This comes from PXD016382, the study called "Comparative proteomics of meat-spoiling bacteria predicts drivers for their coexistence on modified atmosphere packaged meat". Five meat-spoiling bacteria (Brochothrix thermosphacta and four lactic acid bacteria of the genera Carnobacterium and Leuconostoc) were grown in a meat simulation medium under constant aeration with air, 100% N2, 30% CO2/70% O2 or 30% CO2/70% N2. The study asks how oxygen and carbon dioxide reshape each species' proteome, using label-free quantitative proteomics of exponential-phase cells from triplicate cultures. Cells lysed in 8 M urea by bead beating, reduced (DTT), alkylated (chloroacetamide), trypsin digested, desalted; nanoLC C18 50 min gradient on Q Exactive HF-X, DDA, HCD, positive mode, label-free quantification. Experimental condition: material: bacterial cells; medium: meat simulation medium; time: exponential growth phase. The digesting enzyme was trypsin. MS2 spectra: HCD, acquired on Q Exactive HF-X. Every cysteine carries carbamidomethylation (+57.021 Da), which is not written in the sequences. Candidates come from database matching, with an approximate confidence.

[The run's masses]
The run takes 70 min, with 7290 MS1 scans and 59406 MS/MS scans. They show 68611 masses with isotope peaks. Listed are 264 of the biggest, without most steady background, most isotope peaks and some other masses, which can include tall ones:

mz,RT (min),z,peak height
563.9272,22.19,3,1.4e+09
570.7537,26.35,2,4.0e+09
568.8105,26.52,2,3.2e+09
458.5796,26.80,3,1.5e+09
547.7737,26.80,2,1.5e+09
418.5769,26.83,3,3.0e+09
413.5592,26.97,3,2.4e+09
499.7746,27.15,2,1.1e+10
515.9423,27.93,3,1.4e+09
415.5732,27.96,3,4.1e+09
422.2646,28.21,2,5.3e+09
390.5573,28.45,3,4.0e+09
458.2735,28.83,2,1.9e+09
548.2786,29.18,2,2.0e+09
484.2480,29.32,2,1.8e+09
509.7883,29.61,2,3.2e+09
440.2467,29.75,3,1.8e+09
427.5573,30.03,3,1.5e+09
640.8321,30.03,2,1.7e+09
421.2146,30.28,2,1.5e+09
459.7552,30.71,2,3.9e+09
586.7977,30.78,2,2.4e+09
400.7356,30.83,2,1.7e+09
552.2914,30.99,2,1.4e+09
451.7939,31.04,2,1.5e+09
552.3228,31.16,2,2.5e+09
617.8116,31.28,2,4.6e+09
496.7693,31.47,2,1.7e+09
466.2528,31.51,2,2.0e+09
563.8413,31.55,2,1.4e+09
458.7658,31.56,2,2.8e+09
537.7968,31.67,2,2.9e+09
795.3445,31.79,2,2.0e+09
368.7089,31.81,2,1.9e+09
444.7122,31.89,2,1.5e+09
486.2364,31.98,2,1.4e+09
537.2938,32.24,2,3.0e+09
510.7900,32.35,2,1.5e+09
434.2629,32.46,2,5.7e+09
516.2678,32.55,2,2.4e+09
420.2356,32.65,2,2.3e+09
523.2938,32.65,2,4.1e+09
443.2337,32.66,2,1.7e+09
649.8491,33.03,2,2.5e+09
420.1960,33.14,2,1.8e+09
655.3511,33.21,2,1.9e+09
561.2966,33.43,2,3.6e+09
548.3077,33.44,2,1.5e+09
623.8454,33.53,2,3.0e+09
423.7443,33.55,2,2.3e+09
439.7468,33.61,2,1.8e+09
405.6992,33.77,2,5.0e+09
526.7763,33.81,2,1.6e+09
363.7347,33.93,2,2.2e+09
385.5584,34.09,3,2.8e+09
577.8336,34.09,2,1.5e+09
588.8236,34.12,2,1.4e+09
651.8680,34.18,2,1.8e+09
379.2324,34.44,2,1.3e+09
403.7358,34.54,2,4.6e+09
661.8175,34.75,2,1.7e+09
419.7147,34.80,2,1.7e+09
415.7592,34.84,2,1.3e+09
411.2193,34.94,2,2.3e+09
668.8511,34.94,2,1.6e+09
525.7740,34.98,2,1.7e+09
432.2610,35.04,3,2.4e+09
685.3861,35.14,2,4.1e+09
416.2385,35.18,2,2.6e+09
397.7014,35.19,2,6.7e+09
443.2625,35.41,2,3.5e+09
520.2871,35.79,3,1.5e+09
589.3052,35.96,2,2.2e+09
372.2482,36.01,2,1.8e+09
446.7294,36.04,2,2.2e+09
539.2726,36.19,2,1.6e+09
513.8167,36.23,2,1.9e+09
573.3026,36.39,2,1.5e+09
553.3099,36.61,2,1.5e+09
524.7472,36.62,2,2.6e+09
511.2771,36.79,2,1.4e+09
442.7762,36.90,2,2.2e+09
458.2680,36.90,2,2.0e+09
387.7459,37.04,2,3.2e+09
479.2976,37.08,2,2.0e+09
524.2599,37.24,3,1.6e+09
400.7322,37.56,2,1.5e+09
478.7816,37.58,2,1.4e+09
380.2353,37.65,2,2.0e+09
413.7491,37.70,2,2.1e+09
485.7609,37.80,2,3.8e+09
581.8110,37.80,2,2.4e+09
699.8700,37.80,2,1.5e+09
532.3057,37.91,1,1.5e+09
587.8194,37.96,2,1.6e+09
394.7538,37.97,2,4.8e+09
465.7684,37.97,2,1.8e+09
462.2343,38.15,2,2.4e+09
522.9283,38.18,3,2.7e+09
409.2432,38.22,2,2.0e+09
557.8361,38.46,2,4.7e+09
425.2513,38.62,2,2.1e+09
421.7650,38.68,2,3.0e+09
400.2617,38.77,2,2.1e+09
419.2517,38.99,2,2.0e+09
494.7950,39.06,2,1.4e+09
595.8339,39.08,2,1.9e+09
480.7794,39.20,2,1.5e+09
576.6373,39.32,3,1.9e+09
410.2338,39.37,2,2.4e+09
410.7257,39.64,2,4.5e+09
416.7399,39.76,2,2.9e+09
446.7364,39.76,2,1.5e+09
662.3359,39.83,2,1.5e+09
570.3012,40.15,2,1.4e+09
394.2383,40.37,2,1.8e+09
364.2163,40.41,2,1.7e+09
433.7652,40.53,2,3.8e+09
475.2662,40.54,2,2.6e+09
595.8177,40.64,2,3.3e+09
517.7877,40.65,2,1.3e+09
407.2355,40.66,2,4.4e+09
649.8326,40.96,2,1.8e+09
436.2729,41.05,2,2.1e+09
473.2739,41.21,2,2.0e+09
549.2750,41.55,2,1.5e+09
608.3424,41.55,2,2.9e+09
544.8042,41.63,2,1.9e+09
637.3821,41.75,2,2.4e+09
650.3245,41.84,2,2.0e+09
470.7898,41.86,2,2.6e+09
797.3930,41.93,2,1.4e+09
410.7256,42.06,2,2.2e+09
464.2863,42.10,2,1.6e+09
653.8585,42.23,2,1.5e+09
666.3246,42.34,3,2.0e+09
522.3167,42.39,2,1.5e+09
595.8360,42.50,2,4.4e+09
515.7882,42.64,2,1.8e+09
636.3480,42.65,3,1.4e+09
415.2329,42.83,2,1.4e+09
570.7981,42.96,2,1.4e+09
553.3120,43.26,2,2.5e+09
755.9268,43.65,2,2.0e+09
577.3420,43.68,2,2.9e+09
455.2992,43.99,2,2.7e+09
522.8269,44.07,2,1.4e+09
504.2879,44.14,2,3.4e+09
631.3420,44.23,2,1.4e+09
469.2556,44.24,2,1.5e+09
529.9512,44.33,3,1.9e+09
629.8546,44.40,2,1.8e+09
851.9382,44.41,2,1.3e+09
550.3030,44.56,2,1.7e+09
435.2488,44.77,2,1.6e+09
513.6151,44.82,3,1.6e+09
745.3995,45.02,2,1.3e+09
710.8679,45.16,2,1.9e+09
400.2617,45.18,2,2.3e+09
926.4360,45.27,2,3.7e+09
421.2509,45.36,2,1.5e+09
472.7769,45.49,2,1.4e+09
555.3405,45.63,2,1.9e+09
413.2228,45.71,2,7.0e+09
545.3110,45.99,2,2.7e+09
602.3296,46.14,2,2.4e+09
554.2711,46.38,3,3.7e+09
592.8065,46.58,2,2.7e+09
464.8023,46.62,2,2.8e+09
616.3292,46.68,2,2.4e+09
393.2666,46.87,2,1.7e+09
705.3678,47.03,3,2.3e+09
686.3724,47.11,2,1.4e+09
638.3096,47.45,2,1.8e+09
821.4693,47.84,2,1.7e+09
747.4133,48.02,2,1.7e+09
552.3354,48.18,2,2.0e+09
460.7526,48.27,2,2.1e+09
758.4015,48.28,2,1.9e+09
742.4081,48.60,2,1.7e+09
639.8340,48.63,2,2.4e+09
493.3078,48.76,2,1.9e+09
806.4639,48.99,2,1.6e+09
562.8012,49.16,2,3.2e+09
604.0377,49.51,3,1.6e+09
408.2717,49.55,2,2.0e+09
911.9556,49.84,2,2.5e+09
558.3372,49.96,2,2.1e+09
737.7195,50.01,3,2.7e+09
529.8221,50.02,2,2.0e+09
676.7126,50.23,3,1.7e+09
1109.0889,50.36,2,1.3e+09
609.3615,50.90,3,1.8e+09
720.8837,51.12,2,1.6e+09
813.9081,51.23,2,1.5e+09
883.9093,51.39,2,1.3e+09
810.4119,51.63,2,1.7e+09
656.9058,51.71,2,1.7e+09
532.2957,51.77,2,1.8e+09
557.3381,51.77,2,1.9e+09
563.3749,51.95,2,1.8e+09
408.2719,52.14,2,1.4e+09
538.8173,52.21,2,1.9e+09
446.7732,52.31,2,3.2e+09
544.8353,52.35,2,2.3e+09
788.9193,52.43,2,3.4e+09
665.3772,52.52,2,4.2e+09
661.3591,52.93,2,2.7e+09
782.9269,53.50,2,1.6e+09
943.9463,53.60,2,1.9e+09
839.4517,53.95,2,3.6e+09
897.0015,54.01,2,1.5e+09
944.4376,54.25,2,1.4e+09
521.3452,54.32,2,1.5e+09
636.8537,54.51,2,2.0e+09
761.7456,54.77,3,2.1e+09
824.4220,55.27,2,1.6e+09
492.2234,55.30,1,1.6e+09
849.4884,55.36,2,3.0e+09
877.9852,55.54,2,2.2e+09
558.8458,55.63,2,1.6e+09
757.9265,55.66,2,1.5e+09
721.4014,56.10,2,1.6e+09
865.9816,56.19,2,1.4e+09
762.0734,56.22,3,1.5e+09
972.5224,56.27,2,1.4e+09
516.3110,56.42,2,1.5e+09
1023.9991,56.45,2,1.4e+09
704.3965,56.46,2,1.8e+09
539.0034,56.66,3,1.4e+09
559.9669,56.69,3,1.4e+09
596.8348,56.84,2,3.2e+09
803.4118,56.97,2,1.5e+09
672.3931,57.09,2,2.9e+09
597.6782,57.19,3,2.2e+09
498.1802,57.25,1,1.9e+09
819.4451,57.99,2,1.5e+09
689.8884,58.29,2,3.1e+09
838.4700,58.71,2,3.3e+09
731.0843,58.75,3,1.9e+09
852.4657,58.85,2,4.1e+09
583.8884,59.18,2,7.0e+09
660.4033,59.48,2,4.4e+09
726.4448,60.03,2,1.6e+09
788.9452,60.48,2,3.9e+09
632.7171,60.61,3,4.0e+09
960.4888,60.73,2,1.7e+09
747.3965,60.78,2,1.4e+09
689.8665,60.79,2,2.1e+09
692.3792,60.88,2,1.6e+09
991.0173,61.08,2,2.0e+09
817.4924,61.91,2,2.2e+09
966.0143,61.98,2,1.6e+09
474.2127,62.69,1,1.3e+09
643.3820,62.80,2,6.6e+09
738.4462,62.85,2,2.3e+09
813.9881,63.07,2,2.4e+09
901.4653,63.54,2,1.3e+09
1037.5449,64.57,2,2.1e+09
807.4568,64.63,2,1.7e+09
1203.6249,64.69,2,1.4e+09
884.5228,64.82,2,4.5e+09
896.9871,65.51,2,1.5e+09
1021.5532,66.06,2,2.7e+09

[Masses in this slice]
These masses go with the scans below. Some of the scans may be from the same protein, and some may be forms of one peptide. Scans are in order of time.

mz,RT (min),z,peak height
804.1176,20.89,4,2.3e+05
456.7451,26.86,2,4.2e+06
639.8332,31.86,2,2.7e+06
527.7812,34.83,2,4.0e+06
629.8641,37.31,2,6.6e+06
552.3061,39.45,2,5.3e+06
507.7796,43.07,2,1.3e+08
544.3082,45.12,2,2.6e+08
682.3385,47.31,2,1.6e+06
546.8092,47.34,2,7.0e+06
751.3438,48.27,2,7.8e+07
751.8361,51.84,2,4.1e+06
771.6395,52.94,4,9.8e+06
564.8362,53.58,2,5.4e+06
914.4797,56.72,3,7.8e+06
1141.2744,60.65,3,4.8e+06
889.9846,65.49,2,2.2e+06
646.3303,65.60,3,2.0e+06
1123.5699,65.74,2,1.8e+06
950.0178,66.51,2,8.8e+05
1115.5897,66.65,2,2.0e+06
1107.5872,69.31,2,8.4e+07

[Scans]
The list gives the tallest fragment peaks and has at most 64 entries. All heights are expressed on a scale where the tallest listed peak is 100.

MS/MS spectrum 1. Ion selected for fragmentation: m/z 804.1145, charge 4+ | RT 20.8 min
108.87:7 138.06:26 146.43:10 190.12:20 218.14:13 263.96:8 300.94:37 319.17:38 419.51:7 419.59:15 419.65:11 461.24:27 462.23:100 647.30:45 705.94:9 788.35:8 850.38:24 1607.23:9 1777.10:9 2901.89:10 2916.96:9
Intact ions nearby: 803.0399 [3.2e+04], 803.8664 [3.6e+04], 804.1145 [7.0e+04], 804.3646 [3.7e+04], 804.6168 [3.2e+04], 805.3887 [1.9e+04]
Best hit: no confident match

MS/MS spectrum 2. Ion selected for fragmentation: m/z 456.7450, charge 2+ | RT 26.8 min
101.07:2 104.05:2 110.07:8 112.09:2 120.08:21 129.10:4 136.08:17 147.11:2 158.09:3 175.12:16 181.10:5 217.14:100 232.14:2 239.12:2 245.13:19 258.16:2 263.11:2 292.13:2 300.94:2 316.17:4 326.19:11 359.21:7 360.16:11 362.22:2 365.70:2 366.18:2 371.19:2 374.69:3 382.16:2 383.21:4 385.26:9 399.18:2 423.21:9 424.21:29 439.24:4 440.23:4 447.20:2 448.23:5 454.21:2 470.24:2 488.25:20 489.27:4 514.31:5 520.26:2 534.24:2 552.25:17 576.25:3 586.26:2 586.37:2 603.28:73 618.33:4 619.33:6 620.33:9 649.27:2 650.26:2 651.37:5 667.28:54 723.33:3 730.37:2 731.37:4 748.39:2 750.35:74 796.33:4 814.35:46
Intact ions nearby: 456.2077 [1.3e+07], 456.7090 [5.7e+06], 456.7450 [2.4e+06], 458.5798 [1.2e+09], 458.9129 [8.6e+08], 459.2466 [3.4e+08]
Best hit: FNHEPLR [good]
Protein: SsrA-binding protein (smpB, A0A1D2LX10)
Interpreted peaks:
* 175.12 = y1+
* 385.26 = y3+
* 514.31 = y4+
* 651.37 = y5+
* 326.19 = y5++
* 383.21 = y6++
* 399.18 = b3+
* 158.09 = y1-NH3+
* 748.39 = y6-NH3+
* 374.69 = y6-NH3++
* 382.16 = b3-NH3+
* 371.19 = a3+
* 448.23 = precursor-NH3++
* 110.07 = immonium H
* 112.09 = immonium R-NH3
* 120.08 = immonium F

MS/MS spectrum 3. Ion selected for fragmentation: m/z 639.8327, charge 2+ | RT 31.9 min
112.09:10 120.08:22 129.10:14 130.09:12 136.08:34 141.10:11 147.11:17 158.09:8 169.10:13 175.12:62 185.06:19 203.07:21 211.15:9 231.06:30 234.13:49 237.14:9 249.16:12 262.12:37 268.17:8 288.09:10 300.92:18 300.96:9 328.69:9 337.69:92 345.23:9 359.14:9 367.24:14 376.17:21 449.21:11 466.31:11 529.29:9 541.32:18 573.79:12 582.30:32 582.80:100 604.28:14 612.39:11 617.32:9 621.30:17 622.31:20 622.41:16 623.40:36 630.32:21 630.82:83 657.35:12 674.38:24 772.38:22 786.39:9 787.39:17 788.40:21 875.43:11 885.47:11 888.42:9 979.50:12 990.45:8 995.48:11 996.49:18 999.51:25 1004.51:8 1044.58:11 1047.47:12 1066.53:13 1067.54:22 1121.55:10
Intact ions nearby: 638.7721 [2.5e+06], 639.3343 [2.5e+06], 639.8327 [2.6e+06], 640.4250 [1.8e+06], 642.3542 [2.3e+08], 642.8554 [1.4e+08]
Best hit: unassigned

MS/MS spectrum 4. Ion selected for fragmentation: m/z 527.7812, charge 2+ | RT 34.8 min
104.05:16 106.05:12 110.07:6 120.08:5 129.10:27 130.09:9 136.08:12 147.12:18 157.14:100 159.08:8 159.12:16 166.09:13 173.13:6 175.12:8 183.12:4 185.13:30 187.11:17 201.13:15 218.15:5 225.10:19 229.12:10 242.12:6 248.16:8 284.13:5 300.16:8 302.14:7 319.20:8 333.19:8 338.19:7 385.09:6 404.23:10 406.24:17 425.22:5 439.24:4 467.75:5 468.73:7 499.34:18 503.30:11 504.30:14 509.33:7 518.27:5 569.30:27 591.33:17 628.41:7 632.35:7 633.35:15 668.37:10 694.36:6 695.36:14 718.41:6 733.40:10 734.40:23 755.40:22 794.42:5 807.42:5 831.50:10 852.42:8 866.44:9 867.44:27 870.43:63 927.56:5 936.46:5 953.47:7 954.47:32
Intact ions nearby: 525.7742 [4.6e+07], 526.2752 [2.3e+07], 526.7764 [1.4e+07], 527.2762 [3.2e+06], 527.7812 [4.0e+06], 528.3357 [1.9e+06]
Best hit: ALDSVYSTAK [firm]
Protein: YihY/virulence factor BrkB family protein (CNY62_08730, A0A1D2LE96)
Interpreted peaks:
* 147.12 = y1+
* 218.15 = y2+
* 319.20 = y3+
* 406.24 = y4+
* 569.30 = y5+
* 668.37 = y6+
* 755.40 = y7+
* 870.43 = y8+
* 185.13 = b2+
* 300.16 = b3+
* 129.10 = y1-H2O+
* 130.09 = y1-NH3+
* 201.13 = y2-NH3+
* 852.42 = y8-H2O+
* 157.14 = a2+
* 284.13 = DSV-H2O internal
* 302.14 = DSV internal
* 136.08 = immonium Y

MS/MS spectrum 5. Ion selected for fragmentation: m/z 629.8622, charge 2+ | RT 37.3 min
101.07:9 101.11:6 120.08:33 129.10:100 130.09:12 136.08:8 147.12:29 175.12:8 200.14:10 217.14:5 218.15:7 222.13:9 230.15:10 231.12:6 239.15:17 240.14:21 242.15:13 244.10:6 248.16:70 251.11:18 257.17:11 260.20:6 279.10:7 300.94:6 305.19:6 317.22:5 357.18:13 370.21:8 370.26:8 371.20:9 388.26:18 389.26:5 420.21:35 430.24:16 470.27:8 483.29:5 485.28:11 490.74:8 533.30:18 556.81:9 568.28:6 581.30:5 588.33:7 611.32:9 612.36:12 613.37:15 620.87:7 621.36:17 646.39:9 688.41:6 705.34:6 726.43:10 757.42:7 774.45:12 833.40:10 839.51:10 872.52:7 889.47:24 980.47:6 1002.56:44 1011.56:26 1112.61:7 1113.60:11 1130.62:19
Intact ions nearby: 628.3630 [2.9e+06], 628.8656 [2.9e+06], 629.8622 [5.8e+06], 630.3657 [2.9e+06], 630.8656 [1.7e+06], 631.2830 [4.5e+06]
Best hit: KQIDQLIGDTK [firm]
Protein: SsrA-binding protein (smpB, A0A1D2LX10)
Interpreted peaks:
* 147.12 = y1+
* 248.16 = y2+
* 420.21 = y4+
* 533.30 = y5+
* 646.39 = y6+
* 774.45 = y7+
* 889.47 = y8+
* 1002.56 = y9+
* 1130.62 = y10+
* 257.17 = b2+
* 485.28 = b4+
* 726.43 = b6+
* 839.51 = b7+
* 1011.56 = b9+
* 1112.61 = b10+
* 556.81 = b10++
* 129.10 = y1-H2O+
* 130.09 = y1-NH3+
* 230.15 = y2-H2O+
* 757.42 = y7-NH3+
* 1113.60 = y10-NH3+
* 239.15 = b2-H2O+
* 240.14 = b2-NH3+
* 101.11 = a1+
* 242.15 = QI internal
* 244.10 = DQ internal
* 357.18 = QID internal
* 470.27 = IDQL internal
* 101.07 = immonium Q

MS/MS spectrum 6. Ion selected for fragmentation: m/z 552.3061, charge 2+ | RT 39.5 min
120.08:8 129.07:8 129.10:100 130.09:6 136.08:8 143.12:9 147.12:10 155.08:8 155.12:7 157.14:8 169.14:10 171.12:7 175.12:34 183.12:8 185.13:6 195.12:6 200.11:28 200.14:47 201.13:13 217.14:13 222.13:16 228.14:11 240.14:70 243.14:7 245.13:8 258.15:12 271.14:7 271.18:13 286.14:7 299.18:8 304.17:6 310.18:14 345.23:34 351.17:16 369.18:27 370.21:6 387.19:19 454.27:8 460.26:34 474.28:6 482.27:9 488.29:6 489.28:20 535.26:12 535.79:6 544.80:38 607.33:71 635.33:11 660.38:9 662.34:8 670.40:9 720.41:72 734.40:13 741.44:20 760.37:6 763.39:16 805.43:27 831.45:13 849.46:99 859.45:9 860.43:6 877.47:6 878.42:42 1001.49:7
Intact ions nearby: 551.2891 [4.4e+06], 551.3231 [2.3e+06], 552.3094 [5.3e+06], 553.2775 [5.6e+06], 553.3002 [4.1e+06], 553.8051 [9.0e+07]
Best hit: AGAVAVM[Oxidation]ALER [good]
Protein: Pyridoxal 5'-phosphate synthase subunit PdxS (pdxS, A0A1D2KR74)
Interpreted peaks:
* 175.12 = y1+
* 304.17 = y2+
* 488.29 = y4+
* 635.33 = y5+
* 734.40 = y6+
* 805.43 = y7+
* 129.07 = b2+
* 200.11 = b3+
* 299.18 = b4+
* 370.21 = b5+
* 670.40 = y6-CH4SO+
* 741.44 = y7-CH4SO+
* 271.18 = a4+

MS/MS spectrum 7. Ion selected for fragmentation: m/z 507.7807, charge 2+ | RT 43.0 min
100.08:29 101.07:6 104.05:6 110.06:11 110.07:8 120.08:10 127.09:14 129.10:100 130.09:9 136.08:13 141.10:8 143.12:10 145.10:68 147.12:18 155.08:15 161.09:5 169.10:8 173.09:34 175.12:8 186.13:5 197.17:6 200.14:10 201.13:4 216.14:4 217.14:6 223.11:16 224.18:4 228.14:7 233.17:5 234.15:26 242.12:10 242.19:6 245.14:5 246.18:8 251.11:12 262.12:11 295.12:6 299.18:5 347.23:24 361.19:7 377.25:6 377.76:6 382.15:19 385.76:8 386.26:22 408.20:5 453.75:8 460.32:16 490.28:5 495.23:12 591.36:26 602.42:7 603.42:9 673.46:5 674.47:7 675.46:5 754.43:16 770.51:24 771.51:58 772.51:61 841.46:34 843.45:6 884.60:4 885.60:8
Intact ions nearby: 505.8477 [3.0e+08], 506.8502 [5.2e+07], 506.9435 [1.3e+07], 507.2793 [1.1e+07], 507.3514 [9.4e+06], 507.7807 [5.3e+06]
Best hit: ATSYMILSK as its M+1 isotope [good]
Protein: Lysine--tRNA ligase (lysS, A0A291BXU3)
Interpreted peaks:
* 147.12 = y1+
* 234.15 = y2+
* 347.23 = y3+
* 460.32 = y4+
* 591.36 = y5+
* 754.43 = y6+
* 841.46 = y7+
* 173.09 = b2+
* 129.10 = y1-H2O+
* 130.09 = y1-NH3+
* 216.14 = y2-H2O+
* 155.08 = b2-H2O+
* 242.12 = b3-H2O+
* 145.10 = a2+
* 382.15 = SYM internal
* 408.20 = YMI internal
* 495.23 = SYMI internal
* 104.05 = immonium M
* 136.08 = immonium Y

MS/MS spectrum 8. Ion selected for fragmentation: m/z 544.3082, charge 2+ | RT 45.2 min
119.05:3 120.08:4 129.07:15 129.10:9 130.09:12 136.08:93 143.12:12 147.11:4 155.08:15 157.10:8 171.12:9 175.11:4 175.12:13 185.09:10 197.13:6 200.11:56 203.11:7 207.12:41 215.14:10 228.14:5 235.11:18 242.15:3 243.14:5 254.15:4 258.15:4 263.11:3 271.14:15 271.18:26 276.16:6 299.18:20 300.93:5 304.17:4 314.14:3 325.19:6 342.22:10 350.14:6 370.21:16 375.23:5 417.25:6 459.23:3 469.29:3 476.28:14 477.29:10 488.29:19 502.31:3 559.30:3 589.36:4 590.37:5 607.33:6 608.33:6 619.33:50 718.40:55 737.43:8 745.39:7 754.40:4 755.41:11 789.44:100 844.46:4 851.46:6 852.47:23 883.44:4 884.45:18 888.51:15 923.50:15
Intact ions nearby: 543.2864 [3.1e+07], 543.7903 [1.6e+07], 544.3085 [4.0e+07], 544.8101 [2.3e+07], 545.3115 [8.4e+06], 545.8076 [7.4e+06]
Against scan 6, this peptide measures about 16.00 Da lighter. The peaks in common include that scan's b2+, b3+, b4+, b5+, y1+, y2+ and y4+. Shifted by that mass: scan 6's y5+ to 619.33, y6+ to 718.40, y7+ to 789.44.
Best hit: AGAVAVMALER [firm]
Protein: Pyridoxal 5'-phosphate synthase subunit PdxS (pdxS, A0A1D2KR74)
Interpreted peaks:
* 175.12 = y1+
* 304.17 = y2+
* 417.25 = y3+
* 488.29 = y4+
* 619.33 = y5+
* 718.40 = y6+
* 789.44 = y7+
* 888.51 = y8+
* 129.07 = b2+
* 200.11 = b3+
* 299.18 = b4+
* 370.21 = b5+
* 469.29 = b6+
* 271.18 = a4+
* 342.22 = a5+
* 228.14 = GAV internal
* 242.15 = AVA internal
Further peaks fit a co-eluting peptide: YADFITVEK [z=2] - y1+ 147.11, b2+ 235.11, y2+ 276.16, b3+ 350.14, y3+ 375.23, y5+ 589.36, y7+ 851.46

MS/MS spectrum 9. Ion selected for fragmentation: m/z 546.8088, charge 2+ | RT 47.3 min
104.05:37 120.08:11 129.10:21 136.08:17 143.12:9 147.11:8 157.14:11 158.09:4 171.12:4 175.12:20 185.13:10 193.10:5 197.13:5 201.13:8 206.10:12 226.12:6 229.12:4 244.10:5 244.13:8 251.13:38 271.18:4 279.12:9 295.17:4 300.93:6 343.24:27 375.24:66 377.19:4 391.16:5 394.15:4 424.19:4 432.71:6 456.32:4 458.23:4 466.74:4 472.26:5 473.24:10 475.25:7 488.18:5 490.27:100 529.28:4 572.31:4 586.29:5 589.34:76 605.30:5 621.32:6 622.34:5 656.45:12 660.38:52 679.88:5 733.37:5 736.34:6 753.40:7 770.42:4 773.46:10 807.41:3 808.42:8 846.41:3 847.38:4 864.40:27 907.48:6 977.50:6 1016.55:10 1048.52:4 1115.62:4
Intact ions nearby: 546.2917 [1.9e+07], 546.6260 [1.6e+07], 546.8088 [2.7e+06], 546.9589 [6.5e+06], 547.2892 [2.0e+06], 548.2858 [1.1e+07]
Best hit: ESGYSLIPVK [good]
Protein: SsrA-binding protein (smpB, A0A1D2LX10)
Interpreted peaks:
* 147.11 = y1+
* 343.24 = y3+
* 456.32 = y4+
* 656.45 = y6+
* 136.08 = immonium Y

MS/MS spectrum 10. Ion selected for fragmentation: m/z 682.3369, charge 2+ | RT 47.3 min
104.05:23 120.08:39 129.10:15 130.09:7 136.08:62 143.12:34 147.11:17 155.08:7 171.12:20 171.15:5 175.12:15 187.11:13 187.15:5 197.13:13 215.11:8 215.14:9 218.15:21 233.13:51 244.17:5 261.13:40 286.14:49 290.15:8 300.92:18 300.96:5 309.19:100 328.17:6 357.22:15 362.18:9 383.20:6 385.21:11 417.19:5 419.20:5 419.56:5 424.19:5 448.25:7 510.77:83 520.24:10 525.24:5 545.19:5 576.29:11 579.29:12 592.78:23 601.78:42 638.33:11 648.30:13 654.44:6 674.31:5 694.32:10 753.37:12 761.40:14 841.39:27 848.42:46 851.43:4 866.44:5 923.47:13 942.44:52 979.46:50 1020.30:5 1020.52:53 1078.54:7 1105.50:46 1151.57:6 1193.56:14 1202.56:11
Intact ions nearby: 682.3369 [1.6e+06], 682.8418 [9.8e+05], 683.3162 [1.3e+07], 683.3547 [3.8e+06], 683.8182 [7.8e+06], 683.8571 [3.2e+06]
Best hit: GIDVMSLQTEDR [firm]
Protein: Pyridoxal 5'-phosphate synthase subunit PdxS (pdxS, A0A1D2KR74)
Interpreted peaks:
* 175.12 = y1+
* 290.15 = y2+
* 419.20 = y3+
* 520.24 = y4+
* 648.30 = y5+
* 761.40 = y6+
* 848.42 = y7+
* 979.46 = y8+
* 1078.54 = y9+
* 1193.56 = y10+
* 171.12 = b2+
* 286.14 = b3+
* 385.21 = b4+
* 143.12 = a2+
* 357.22 = a4+
* 104.05 = immonium M
Further peaks fit a co-eluting peptide: YPYTFDMTEAK [z=2] - y1+ 147.11, y2+ 218.15, b2+ 261.13, b3+ 424.19, y4+ 448.25, b4+ 525.24, y5+ 579.29, y6+ 694.32, y7+ 841.39, y8+ 942.44, y9+ 1105.50, y10+ 1202.56

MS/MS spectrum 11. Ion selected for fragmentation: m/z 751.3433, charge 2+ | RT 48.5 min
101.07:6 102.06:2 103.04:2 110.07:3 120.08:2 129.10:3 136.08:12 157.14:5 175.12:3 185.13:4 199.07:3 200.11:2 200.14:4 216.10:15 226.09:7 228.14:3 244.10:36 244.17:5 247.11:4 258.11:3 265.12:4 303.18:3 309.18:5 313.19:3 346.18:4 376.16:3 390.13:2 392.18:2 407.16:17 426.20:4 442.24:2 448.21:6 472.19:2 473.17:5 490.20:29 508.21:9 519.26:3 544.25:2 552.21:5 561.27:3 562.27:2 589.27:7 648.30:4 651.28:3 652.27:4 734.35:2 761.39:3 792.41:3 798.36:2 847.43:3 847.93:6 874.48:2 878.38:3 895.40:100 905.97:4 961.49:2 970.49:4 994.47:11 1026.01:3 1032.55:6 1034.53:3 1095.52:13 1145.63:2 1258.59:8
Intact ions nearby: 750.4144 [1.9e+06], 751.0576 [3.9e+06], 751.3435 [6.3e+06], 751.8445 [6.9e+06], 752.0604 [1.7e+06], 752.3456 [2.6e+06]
Best hit: NEYTVPFVCGCR [firm]
Protein: Pyridoxal 5'-phosphate synthase subunit PdxS (pdxS, A0A1D2KR74)
Interpreted peaks:
* 175.12 = y1+
* 392.18 = y3+
* 552.21 = y4+
* 651.28 = y5+
* 895.40 = y7+
* 448.21 = y7++
* 994.47 = y8+
* 1095.52 = y9+
* 1258.59 = y10+
* 244.10 = b2+
* 407.16 = b3+
* 508.21 = b4+
* 878.38 = y7-NH3+
* 226.09 = b2-H2O+
* 390.13 = b3-NH3+
* 490.20 = b4-H2O+
* 589.27 = b5-H2O+
* 216.10 = a2+
* 247.11 = YT-H2O internal
* 265.12 = YT internal
* 102.06 = immonium E
* 120.08 = immonium F
* 136.08 = immonium Y
Further peaks fit a co-eluting peptide: LAQEVQGNEHISALIESEQR [z=3] - b2+ 185.13, y2+ 303.18, b3+ 313.19, b4+ 442.24, y4+ 519.26, y5+ 648.30, y6+ 761.39, y7+ 874.48, y9+ 1032.55, y10+ 1145.63

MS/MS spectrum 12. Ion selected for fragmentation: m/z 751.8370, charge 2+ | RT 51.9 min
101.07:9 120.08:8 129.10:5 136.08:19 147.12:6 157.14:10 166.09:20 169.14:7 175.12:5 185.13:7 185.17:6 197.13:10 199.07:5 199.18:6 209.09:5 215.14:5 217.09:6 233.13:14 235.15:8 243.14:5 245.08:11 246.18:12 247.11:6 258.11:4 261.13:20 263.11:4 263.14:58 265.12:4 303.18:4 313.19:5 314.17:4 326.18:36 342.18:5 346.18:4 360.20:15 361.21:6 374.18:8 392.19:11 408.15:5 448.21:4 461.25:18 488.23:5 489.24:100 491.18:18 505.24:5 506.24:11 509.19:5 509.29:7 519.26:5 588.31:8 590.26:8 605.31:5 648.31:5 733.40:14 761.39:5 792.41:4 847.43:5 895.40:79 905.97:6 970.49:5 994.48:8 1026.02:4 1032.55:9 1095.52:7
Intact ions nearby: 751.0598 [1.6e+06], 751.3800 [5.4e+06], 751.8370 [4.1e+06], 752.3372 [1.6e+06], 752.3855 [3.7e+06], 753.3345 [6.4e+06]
Against scan 11, the neutral mass is about 0.99 Da heavier. The peaks in common include that scan's y1+, y7+, y7++, y8+ and y9+. Moved by the same mass: that scan's b2+ to 245.08, b3+ to 408.15, b4+ to 509.19.
Best hit: N[Deamidated]EYTVPFVCGCR [fair]
Protein: Pyridoxal 5'-phosphate synthase subunit PdxS (pdxS, A0A1D2KR74), if the peptide is right
Interpreted peaks:
* 175.12 = y1+
* 895.40 = y7+
* 448.21 = y7++
* 994.48 = y8+
* 1095.52 = y9+
* 245.08 = b2+
* 408.15 = b3+
* 509.19 = b4+
* 491.18 = b4-H2O+
* 590.26 = b5-H2O+
* 217.09 = a2+
* 461.25 = YTVP internal
* 120.08 = immonium F
* 136.08 = immonium Y

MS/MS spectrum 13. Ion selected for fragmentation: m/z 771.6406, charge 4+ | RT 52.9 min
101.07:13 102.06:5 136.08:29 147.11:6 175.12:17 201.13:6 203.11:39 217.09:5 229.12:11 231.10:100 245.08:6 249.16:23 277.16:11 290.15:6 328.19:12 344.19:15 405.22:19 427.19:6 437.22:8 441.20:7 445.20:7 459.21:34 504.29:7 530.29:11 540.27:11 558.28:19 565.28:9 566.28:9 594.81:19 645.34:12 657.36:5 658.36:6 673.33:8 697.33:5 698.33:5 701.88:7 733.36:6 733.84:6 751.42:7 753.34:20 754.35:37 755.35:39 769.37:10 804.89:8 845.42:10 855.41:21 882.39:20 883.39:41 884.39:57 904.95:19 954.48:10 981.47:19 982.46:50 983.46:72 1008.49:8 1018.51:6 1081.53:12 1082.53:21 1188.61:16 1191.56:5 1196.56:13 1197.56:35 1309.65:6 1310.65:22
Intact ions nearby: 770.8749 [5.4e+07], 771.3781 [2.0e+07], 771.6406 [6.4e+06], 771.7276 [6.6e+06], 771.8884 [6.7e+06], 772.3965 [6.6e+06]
Best hit: ILEAM[Oxidation]GVDYIDESEVLTPADEEHHLLK as its M+1 isotope [good]
Protein: Pyridoxal 5'-phosphate synthase subunit PdxS (pdxS, A0A1D2KR74)
Interpreted peaks:
* 147.11 = y1+
* 1188.61 = y10+
* 594.81 = y10++
* 645.34 = y11++
* 701.88 = y12++
* 751.42 = y13++
* 845.42 = b8+
* 1008.49 = b9+
* 102.06 = immonium E
* 136.08 = immonium Y

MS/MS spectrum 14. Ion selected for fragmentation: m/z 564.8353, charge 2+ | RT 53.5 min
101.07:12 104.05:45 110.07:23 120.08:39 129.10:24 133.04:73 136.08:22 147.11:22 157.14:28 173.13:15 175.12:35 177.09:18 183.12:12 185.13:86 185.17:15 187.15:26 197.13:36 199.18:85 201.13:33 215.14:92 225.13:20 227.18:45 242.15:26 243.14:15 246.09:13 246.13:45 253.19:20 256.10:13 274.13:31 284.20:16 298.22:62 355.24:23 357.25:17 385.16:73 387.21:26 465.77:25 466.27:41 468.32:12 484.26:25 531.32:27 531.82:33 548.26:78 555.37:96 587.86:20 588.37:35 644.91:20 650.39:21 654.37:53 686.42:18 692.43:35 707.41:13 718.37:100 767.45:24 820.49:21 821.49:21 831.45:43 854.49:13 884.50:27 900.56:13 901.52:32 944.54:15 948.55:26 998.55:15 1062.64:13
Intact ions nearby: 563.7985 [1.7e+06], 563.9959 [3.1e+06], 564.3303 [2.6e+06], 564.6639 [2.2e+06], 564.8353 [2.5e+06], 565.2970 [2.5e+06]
Best hit: LALLGIPM[Oxidation]ER [firm]
Protein: Alpha/beta hydrolase (CNY62_02330, A0A1D2LP73)
Interpreted peaks:
* 175.12 = y1+
* 548.26 = y4+
* 718.37 = y6+
* 831.45 = y7+
* 944.54 = y8+
* 185.13 = b2+
* 298.22 = b3+
* 468.32 = b5+
* 484.26 = y4-CH4SO+
* 654.37 = y6-CH4SO+
* 767.45 = y7-CH4SO+
* 998.55 = y9-NH3+
* 157.14 = a2+
* 284.20 = LLG internal
* 355.24 = ALLG internal
* 104.05 = immonium M
Further peaks fit a co-eluting peptide: ELCLLIQQHPGLLR [z=3] - b2+ 243.14, y5+ 555.37, y6+ 692.43, y7+ 820.49, y8+ 948.55

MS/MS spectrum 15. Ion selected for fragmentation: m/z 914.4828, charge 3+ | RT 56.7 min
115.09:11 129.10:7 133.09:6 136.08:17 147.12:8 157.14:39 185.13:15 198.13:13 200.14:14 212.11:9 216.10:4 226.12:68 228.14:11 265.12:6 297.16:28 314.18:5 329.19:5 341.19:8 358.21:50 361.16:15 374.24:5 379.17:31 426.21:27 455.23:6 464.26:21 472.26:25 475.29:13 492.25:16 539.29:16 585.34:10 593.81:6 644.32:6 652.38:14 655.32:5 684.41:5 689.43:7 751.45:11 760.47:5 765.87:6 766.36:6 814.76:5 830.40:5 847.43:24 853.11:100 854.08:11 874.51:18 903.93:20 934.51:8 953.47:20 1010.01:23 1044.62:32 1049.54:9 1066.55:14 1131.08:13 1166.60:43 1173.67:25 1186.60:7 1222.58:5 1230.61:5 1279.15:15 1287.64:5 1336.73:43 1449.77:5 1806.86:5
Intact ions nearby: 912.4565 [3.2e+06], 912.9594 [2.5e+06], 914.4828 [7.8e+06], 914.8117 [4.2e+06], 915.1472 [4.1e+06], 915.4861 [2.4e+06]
Best hit: ALPQAELLVFENETHDSYVINPNK [good]
Protein: Alpha/beta hydrolase (CNY62_02330, A0A1D2LP73)
Interpreted peaks:
* 147.12 = y1+
* 358.21 = y3+
* 472.26 = y4+
* 585.34 = y5+
* 684.41 = y6+
* 934.51 = y8+
* 1049.54 = y9+
* 1186.60 = y10+
* 593.81 = y10++
* 644.32 = y11++
* 765.87 = y13++
* 830.40 = y14++
* 1806.86 = y15+
* 903.93 = y15++
* 953.47 = y16++
* 1010.01 = y17++
* 1066.55 = y18++
* 1131.08 = y19++
* 1166.60 = y20++
* 1230.61 = y21++
* 1279.15 = y22++
* 853.11 = y22+++
* 185.13 = b2+
* 129.10 = y1-H2O+
* 341.19 = y3-NH3+
* 455.23 = y4-NH3+
* 464.26 = b5-NH3+
* 157.14 = a2+
* 297.16 = PQA internal
* 314.18 = AEL internal
* 426.21 = PQAE internal
* 539.29 = PQAEL internal
* 652.38 = PQAELL internal
* 136.08 = immonium Y

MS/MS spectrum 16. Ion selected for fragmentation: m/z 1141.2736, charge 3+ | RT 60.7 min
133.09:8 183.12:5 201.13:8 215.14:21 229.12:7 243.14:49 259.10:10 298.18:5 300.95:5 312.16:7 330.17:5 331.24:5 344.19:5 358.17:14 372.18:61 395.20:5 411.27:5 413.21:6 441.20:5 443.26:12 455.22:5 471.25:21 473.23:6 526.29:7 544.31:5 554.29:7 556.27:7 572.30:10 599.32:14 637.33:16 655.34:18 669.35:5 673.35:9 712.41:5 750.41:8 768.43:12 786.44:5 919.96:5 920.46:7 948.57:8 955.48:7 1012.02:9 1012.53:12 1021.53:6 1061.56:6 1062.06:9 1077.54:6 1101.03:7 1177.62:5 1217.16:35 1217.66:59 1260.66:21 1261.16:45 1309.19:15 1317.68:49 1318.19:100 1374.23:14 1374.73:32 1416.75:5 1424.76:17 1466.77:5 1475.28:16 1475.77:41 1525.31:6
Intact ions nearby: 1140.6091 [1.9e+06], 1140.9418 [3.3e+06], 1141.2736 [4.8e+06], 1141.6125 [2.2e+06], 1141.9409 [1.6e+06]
Best hit: LEEVTTINSPTLVIAGENDVFRPETFSELAK as its M+2 isotope [tentative]; else LEEVTTIN[Deamidated]SPTLVIAGENDVFRPETFSELAK as its M+1 isotope [speculative]
The extra dalton could be deamidation or an isotope peak.
Protein: Alpha/beta hydrolase (CNY62_02330, A0A1D2LP73)
Interpreted peaks under the best match:
* 331.24 = y3+
* 1021.53 = y9+
* 919.96 = y16++
* 955.48 = y17++
* 1012.02 = y18++
* 1061.56 = y19++
* 1217.16 = y22++
* 1260.66 = y23++
* 1317.68 = y24++
* 1374.23 = y25++
* 1424.76 = y26++
* 1475.28 = y27++
* 243.14 = b2+
* 372.18 = b3+
* 471.25 = b4+
* 572.30 = b5+
* 673.35 = b6+
* 786.44 = b7+
* 201.13 = y2-NH3+
* 443.26 = y4-NH3+
* 1309.19 = y24-NH3++
* 1466.77 = y27-NH3++
* 554.29 = b5-H2O+
* 655.34 = b6-H2O+
* 768.43 = b7-H2O+
* 215.14 = a2+
* 344.19 = a3+
* 544.31 = a5+
* 229.12 = EV internal
* 259.10 = EE internal
* 312.16 = EVT-H2O internal
* 330.17 = EVT internal
* 358.17 = EEV internal
* 411.27 = PTLV internal
* 920.46 = y16++ 13C
* 1012.53 = y18++ 13C
* 1062.06 = y19++ 13C
* 1217.66 = y22++ 13C
* 1261.16 = y23++ 13C
* 1318.19 = y24++ 13C
* 1374.73 = y25++ 13C
* 1475.77 = y27++ 13C

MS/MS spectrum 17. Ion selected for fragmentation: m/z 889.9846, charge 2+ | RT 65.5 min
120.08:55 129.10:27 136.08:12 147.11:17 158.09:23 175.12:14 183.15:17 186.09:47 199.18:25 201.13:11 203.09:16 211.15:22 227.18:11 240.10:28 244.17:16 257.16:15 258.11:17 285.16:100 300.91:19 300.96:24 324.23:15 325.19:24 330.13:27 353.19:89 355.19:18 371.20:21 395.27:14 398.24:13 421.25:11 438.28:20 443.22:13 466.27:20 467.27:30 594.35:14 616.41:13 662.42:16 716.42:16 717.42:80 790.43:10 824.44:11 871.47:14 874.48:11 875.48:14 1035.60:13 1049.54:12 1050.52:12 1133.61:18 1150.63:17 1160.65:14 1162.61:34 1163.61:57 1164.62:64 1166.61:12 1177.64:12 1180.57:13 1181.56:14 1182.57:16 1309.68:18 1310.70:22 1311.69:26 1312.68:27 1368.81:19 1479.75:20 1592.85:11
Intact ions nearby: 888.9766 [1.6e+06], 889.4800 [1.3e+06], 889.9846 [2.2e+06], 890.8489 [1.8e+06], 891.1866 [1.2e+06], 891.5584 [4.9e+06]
Best hit: no confident match

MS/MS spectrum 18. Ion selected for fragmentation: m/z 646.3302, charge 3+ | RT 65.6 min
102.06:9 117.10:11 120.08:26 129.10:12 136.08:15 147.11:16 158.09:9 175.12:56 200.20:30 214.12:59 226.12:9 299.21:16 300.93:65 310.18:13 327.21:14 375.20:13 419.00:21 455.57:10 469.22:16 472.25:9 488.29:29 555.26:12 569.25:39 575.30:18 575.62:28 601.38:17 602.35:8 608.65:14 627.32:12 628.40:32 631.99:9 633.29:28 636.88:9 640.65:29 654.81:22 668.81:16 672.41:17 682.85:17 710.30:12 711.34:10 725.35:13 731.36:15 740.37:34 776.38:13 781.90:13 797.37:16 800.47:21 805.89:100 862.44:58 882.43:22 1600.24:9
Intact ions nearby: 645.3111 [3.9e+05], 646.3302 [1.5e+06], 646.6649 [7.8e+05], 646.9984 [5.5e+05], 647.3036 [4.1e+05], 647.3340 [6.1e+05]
Best hit: GGVIMDVINAEQAIIAER plus a calcium ion in place of two protons (+37.947 Da), site not determined [good]
Protein: Pyridoxal 5'-phosphate synthase subunit PdxS (pdxS, A0A1D2KR74)
Interpreted peaks:
* 175.12 = y1+
* 375.20 = y3+
* 488.29 = y4+
* 601.38 = y5+
* 672.41 = y6+
* 800.47 = y7+
* 740.37 = y13++
* 805.89 = y14++
* 862.44 = y15++
* 214.12 = b3+
* 327.21 = b4+
* 710.30 = b7+
* 158.09 = y1-NH3+
* 731.36 = y13-H2O++
* 797.37 = y14-NH3++
* 299.21 = a4+
* 640.65 = precursor-NH3+++
* 102.06 = immonium E

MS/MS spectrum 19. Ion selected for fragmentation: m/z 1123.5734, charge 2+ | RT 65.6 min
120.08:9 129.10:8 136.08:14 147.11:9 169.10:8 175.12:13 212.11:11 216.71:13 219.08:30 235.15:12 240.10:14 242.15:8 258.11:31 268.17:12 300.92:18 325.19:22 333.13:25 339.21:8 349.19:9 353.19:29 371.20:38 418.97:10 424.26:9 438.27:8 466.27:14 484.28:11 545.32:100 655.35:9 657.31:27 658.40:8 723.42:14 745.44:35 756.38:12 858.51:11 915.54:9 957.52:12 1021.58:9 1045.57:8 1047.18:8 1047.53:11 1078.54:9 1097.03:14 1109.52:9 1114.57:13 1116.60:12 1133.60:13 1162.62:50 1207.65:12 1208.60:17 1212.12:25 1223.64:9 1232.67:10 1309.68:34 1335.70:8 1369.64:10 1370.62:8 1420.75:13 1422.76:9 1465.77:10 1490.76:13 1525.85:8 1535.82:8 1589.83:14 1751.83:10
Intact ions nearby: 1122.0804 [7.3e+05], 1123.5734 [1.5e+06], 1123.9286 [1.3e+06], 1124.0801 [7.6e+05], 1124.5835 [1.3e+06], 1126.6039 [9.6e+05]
Best hit: M[Oxidation]ANPNIVEEVM[Oxidation]AAVSIPVMAK [good]
Protein: Pyridoxal 5'-phosphate synthase subunit PdxS (pdxS, A0A1D2KR74)
Interpreted peaks:
* 147.11 = y1+
* 349.19 = y3+
* 545.32 = y5+
* 658.40 = y6+
* 745.44 = y7+
* 915.54 = y9+
* 1133.60 = y11+
* 1232.67 = y12+
* 1490.76 = y14+
* 1589.83 = y15+
* 957.52 = y18++
* 219.08 = b2+
* 333.13 = b3+
* 657.31 = b6+
* 756.38 = b7+
* 129.10 = y1-H2O+
* 1116.60 = y11-NH3+
* 1525.85 = y15-CH4SO+
* 1114.57 = precursor-H2O++
* 242.15 = AAV internal
* 325.19 = PNI internal
* 424.26 = PNIV internal

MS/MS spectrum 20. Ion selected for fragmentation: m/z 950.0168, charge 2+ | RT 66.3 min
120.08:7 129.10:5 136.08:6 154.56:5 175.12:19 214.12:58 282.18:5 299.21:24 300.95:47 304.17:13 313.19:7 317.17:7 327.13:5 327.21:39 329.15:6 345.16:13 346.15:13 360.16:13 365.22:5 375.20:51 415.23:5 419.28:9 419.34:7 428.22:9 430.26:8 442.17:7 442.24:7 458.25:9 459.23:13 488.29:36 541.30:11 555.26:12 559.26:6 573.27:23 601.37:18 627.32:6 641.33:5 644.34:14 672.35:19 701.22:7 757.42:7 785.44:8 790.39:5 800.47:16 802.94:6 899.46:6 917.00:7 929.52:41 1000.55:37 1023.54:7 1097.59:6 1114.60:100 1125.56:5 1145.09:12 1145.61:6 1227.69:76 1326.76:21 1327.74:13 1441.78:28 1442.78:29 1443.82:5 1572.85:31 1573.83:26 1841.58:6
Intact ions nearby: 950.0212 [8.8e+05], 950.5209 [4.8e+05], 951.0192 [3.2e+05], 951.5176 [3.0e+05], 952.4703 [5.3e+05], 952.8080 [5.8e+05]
Relative to scan 18, this peptide measures about 37.95 Da lighter. The peaks in common include scan 18's b3+, b4+, y1+, y3+, y4+, y5+ and y7+. Moved by the same mass: scan 18's b7+ to 672.35.
Best hit: GGVIMDVINAEQAIIAER [firm]
Protein: Pyridoxal 5'-phosphate synthase subunit PdxS (pdxS, A0A1D2KR74)
Interpreted peaks:
* 175.12 = y1+
* 304.17 = y2+
* 375.20 = y3+
* 488.29 = y4+
* 601.37 = y5+
* 800.47 = y7+
* 929.52 = y8+
* 1000.55 = y9+
* 1114.60 = y10+
* 1227.69 = y11+
* 1326.76 = y12+
* 1441.78 = y13+
* 214.12 = b3+
* 327.21 = b4+
* 458.25 = b5+
* 573.27 = b6+
* 672.35 = b7+
* 785.44 = b8+
* 899.46 = b9+
* 555.26 = b6-H2O+
* 299.21 = a4+
* 430.26 = a5+
* 313.19 = QAI internal
* 329.15 = AEQ internal
* 346.15 = MDV internal
* 360.16 = IMD internal
* 428.22 = INAE internal
* 442.24 = DVIN internal
* 459.23 = VIMD internal
* 1442.78 = y13+ 13C

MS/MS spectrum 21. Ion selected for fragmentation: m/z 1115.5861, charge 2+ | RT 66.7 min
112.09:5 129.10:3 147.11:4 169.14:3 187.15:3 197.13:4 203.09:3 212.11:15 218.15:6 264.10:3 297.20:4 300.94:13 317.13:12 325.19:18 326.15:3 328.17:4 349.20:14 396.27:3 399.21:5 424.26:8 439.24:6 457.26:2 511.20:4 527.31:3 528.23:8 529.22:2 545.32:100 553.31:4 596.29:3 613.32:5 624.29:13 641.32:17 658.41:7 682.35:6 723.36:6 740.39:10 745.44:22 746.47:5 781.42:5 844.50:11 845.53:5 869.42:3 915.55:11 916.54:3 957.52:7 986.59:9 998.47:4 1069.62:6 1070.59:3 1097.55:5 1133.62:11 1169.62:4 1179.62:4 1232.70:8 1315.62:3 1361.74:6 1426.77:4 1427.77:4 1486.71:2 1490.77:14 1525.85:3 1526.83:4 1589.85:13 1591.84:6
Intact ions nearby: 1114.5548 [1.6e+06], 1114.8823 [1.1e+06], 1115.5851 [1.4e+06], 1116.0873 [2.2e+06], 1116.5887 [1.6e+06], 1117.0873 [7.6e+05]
Compared with scan 19, the neutral mass is about 15.97 Da lighter. Recurring here: scan 19's y5+, y6+, y7+, y9+, y11+, y14+, y15+ and y18++. Moved by the same mass: scan 19's b7+ to 740.39.
Best hit: MANPNIVEEVM[Oxidation]AAVSIPVMAK [firm]
Protein: Pyridoxal 5'-phosphate synthase subunit PdxS (pdxS, A0A1D2KR74)
Interpreted peaks:
* 147.11 = y1+
* 218.15 = y2+
* 349.20 = y3+
* 545.32 = y5+
* 658.41 = y6+
* 745.44 = y7+
* 844.50 = y8+
* 915.55 = y9+
* 986.59 = y10+
* 1133.62 = y11+
* 1232.70 = y12+
* 1361.74 = y13+
* 1490.77 = y14+
* 1589.85 = y15+
* 957.52 = y18++
* 203.09 = b2+
* 317.13 = b3+
* 528.23 = b5+
* 641.32 = b6+
* 740.39 = b7+
* 869.42 = b8+
* 998.47 = b9+
* 1097.55 = b10+
* 1315.62 = b12+
* 129.10 = y1-H2O+
* 1069.62 = y11-CH4SO+
* 1426.77 = y14-CH4SO+
* 1525.85 = y15-CH4SO+
* 511.20 = b5-NH3+
* 624.29 = b6-NH3+
* 723.36 = b7-NH3+
* 613.32 = a6+
* 169.14 = PV-CO internal
* 197.13 = PV internal
* 212.11 = NP internal
* 325.19 = PNI internal
* 326.15 = NPN internal
* 328.17 = PVM internal
* 399.21 = PVMA internal
* 424.26 = PNIV internal
* 439.24 = NPNI internal
* 553.31 = PNIVE internal
* 682.35 = PNIVEE internal
* 1427.77 = y14-CH4SO+ 13C

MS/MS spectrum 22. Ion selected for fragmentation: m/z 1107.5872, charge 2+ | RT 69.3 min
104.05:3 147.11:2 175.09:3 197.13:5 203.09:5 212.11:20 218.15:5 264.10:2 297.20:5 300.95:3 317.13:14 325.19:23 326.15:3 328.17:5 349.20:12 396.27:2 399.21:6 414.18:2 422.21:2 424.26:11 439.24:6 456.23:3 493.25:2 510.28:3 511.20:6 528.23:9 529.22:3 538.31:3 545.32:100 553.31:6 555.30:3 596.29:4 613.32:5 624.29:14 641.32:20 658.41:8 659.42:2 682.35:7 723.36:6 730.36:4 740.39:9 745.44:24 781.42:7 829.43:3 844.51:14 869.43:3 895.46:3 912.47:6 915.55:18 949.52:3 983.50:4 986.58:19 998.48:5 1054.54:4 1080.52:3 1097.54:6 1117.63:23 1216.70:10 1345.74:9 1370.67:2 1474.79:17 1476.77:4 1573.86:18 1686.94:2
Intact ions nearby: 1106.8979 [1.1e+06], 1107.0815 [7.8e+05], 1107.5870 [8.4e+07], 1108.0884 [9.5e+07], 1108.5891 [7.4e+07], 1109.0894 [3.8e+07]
Against scan 21, the neutral mass is about 16.00 Da lighter. Recurring here: that scan's y2+, y3+, y5+, y6+, y7+, y8+, y9+ and y10+. Shifted by that mass: that scan's y11+ to 1117.63, y12+ to 1216.70, y13+ to 1345.74, y14+ to 1474.79, y15+ to 1573.86.
Best hit: MANPNIVEEVMAAVSIPVMAK [firm]
Protein: Pyridoxal 5'-phosphate synthase subunit PdxS (pdxS, A0A1D2KR74)
Interpreted peaks:
* 147.11 = y1+
* 218.15 = y2+
* 349.20 = y3+
* 545.32 = y5+
* 658.41 = y6+
* 745.44 = y7+
* 844.51 = y8+
* 915.55 = y9+
* 986.58 = y10+
* 1117.63 = y11+
* 1216.70 = y12+
* 1345.74 = y13+
* 1474.79 = y14+
* 1573.86 = y15+
* 1686.94 = y16+
* 949.52 = y18++
* 203.09 = b2+
* 317.13 = b3+
* 414.18 = b4+
* 528.23 = b5+
* 641.32 = b6+
* 740.39 = b7+
* 869.43 = b8+
* 998.48 = b9+
* 1097.54 = b10+
* 1370.67 = b13+
* 511.20 = b5-NH3+
* 624.29 = b6-NH3+
* 723.36 = b7-NH3+
* 1080.52 = b10-NH3+
* 175.09 = a2+
* 613.32 = a6+
* 197.13 = PV internal
* 212.11 = NP internal
* 325.19 = PNI internal
* 326.15 = NPN internal
* 328.17 = PVM internal
* 399.21 = PVMA internal
* 424.26 = PNIV internal
* 439.24 = NPNI internal
* 553.31 = PNIVE internal
* 682.35 = PNIVEE internal
* 104.05 = immonium M

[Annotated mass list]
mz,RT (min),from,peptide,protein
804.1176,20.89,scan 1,unknown,-
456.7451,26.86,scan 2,FNHEPLR,smpB
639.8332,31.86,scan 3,unknown,-
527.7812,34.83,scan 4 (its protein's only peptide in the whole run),ALDSVYSTAK,YihY/virulence factor BrkB family protein (A0A1D2LE96) (rests on one peptide)
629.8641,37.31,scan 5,KQIDQLIGDTK,smpB
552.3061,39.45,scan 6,AGAVAVM[Oxidation]ALER,pdxS
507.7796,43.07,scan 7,ATSYMILSK as its M+1 isotope,lysS
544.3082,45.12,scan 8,AGAVAVMALER,pdxS
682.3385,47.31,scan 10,GIDVMSLQTEDR,pdxS
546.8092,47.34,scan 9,ESGYSLIPVK,smpB
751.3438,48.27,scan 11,NEYTVPFVCGCR,pdxS
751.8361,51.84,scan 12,N[Deamidated]EYTVPFVCGCR (uncertain),"pdxS, if the peptide is right"
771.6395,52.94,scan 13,ILEAM[Oxidation]GVDYIDESEVLTPADEEHHLLK as its M+1 isotope,pdxS
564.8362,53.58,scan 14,LALLGIPM[Oxidation]ER,Alpha/beta hydrolase (A0A1D2LP73)
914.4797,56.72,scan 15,ALPQAELLVFENETHDSYVINPNK,Alpha/beta hydrolase (A0A1D2LP73)
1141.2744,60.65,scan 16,LEEVTTINSPTLVIAGENDVFRPETFSELAK as its M+2 isotope (uncertain),Alpha/beta hydrolase (A0A1D2LP73)
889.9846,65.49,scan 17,unknown,-
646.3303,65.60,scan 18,GGVIMDVINAEQAIIAER with a calcium ion in place of two protons (+37.947 Da) (unlocalised),pdxS
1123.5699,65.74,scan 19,M[Oxidation]ANPNIVEEVM[Oxidation]AAVSIPVMAK,pdxS
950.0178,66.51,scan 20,GGVIMDVINAEQAIIAER,pdxS
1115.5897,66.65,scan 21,MANPNIVEEVM[Oxidation]AAVSIPVMAK,pdxS
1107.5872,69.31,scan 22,MANPNIVEEVMAAVSIPVMAK,pdxS

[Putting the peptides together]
- Scans 2, 5 and 9: 3 peptides of SsrA-binding protein (smpB, A0A1D2LX10). These scans cover residues 74-80 and 89-109 of its 155 residues.
- Scans 6, 8, 10, 11, 13, 18, 19, 20, 21 and 22: 6 peptides of Pyridoxal 5'-phosphate synthase subunit PdxS (pdxS, A0A1D2KR74). These scans cover residues 20-48, 62-82, 93-131 and 278-289 of its 295 residues. Scan 12 may belong here too.
- Scans 14, 15 and 16: 3 peptides of Alpha/beta hydrolase (CNY62_02330, A0A1D2LP73). These scans cover residues 100-109 and 153-207 of its 217 residues.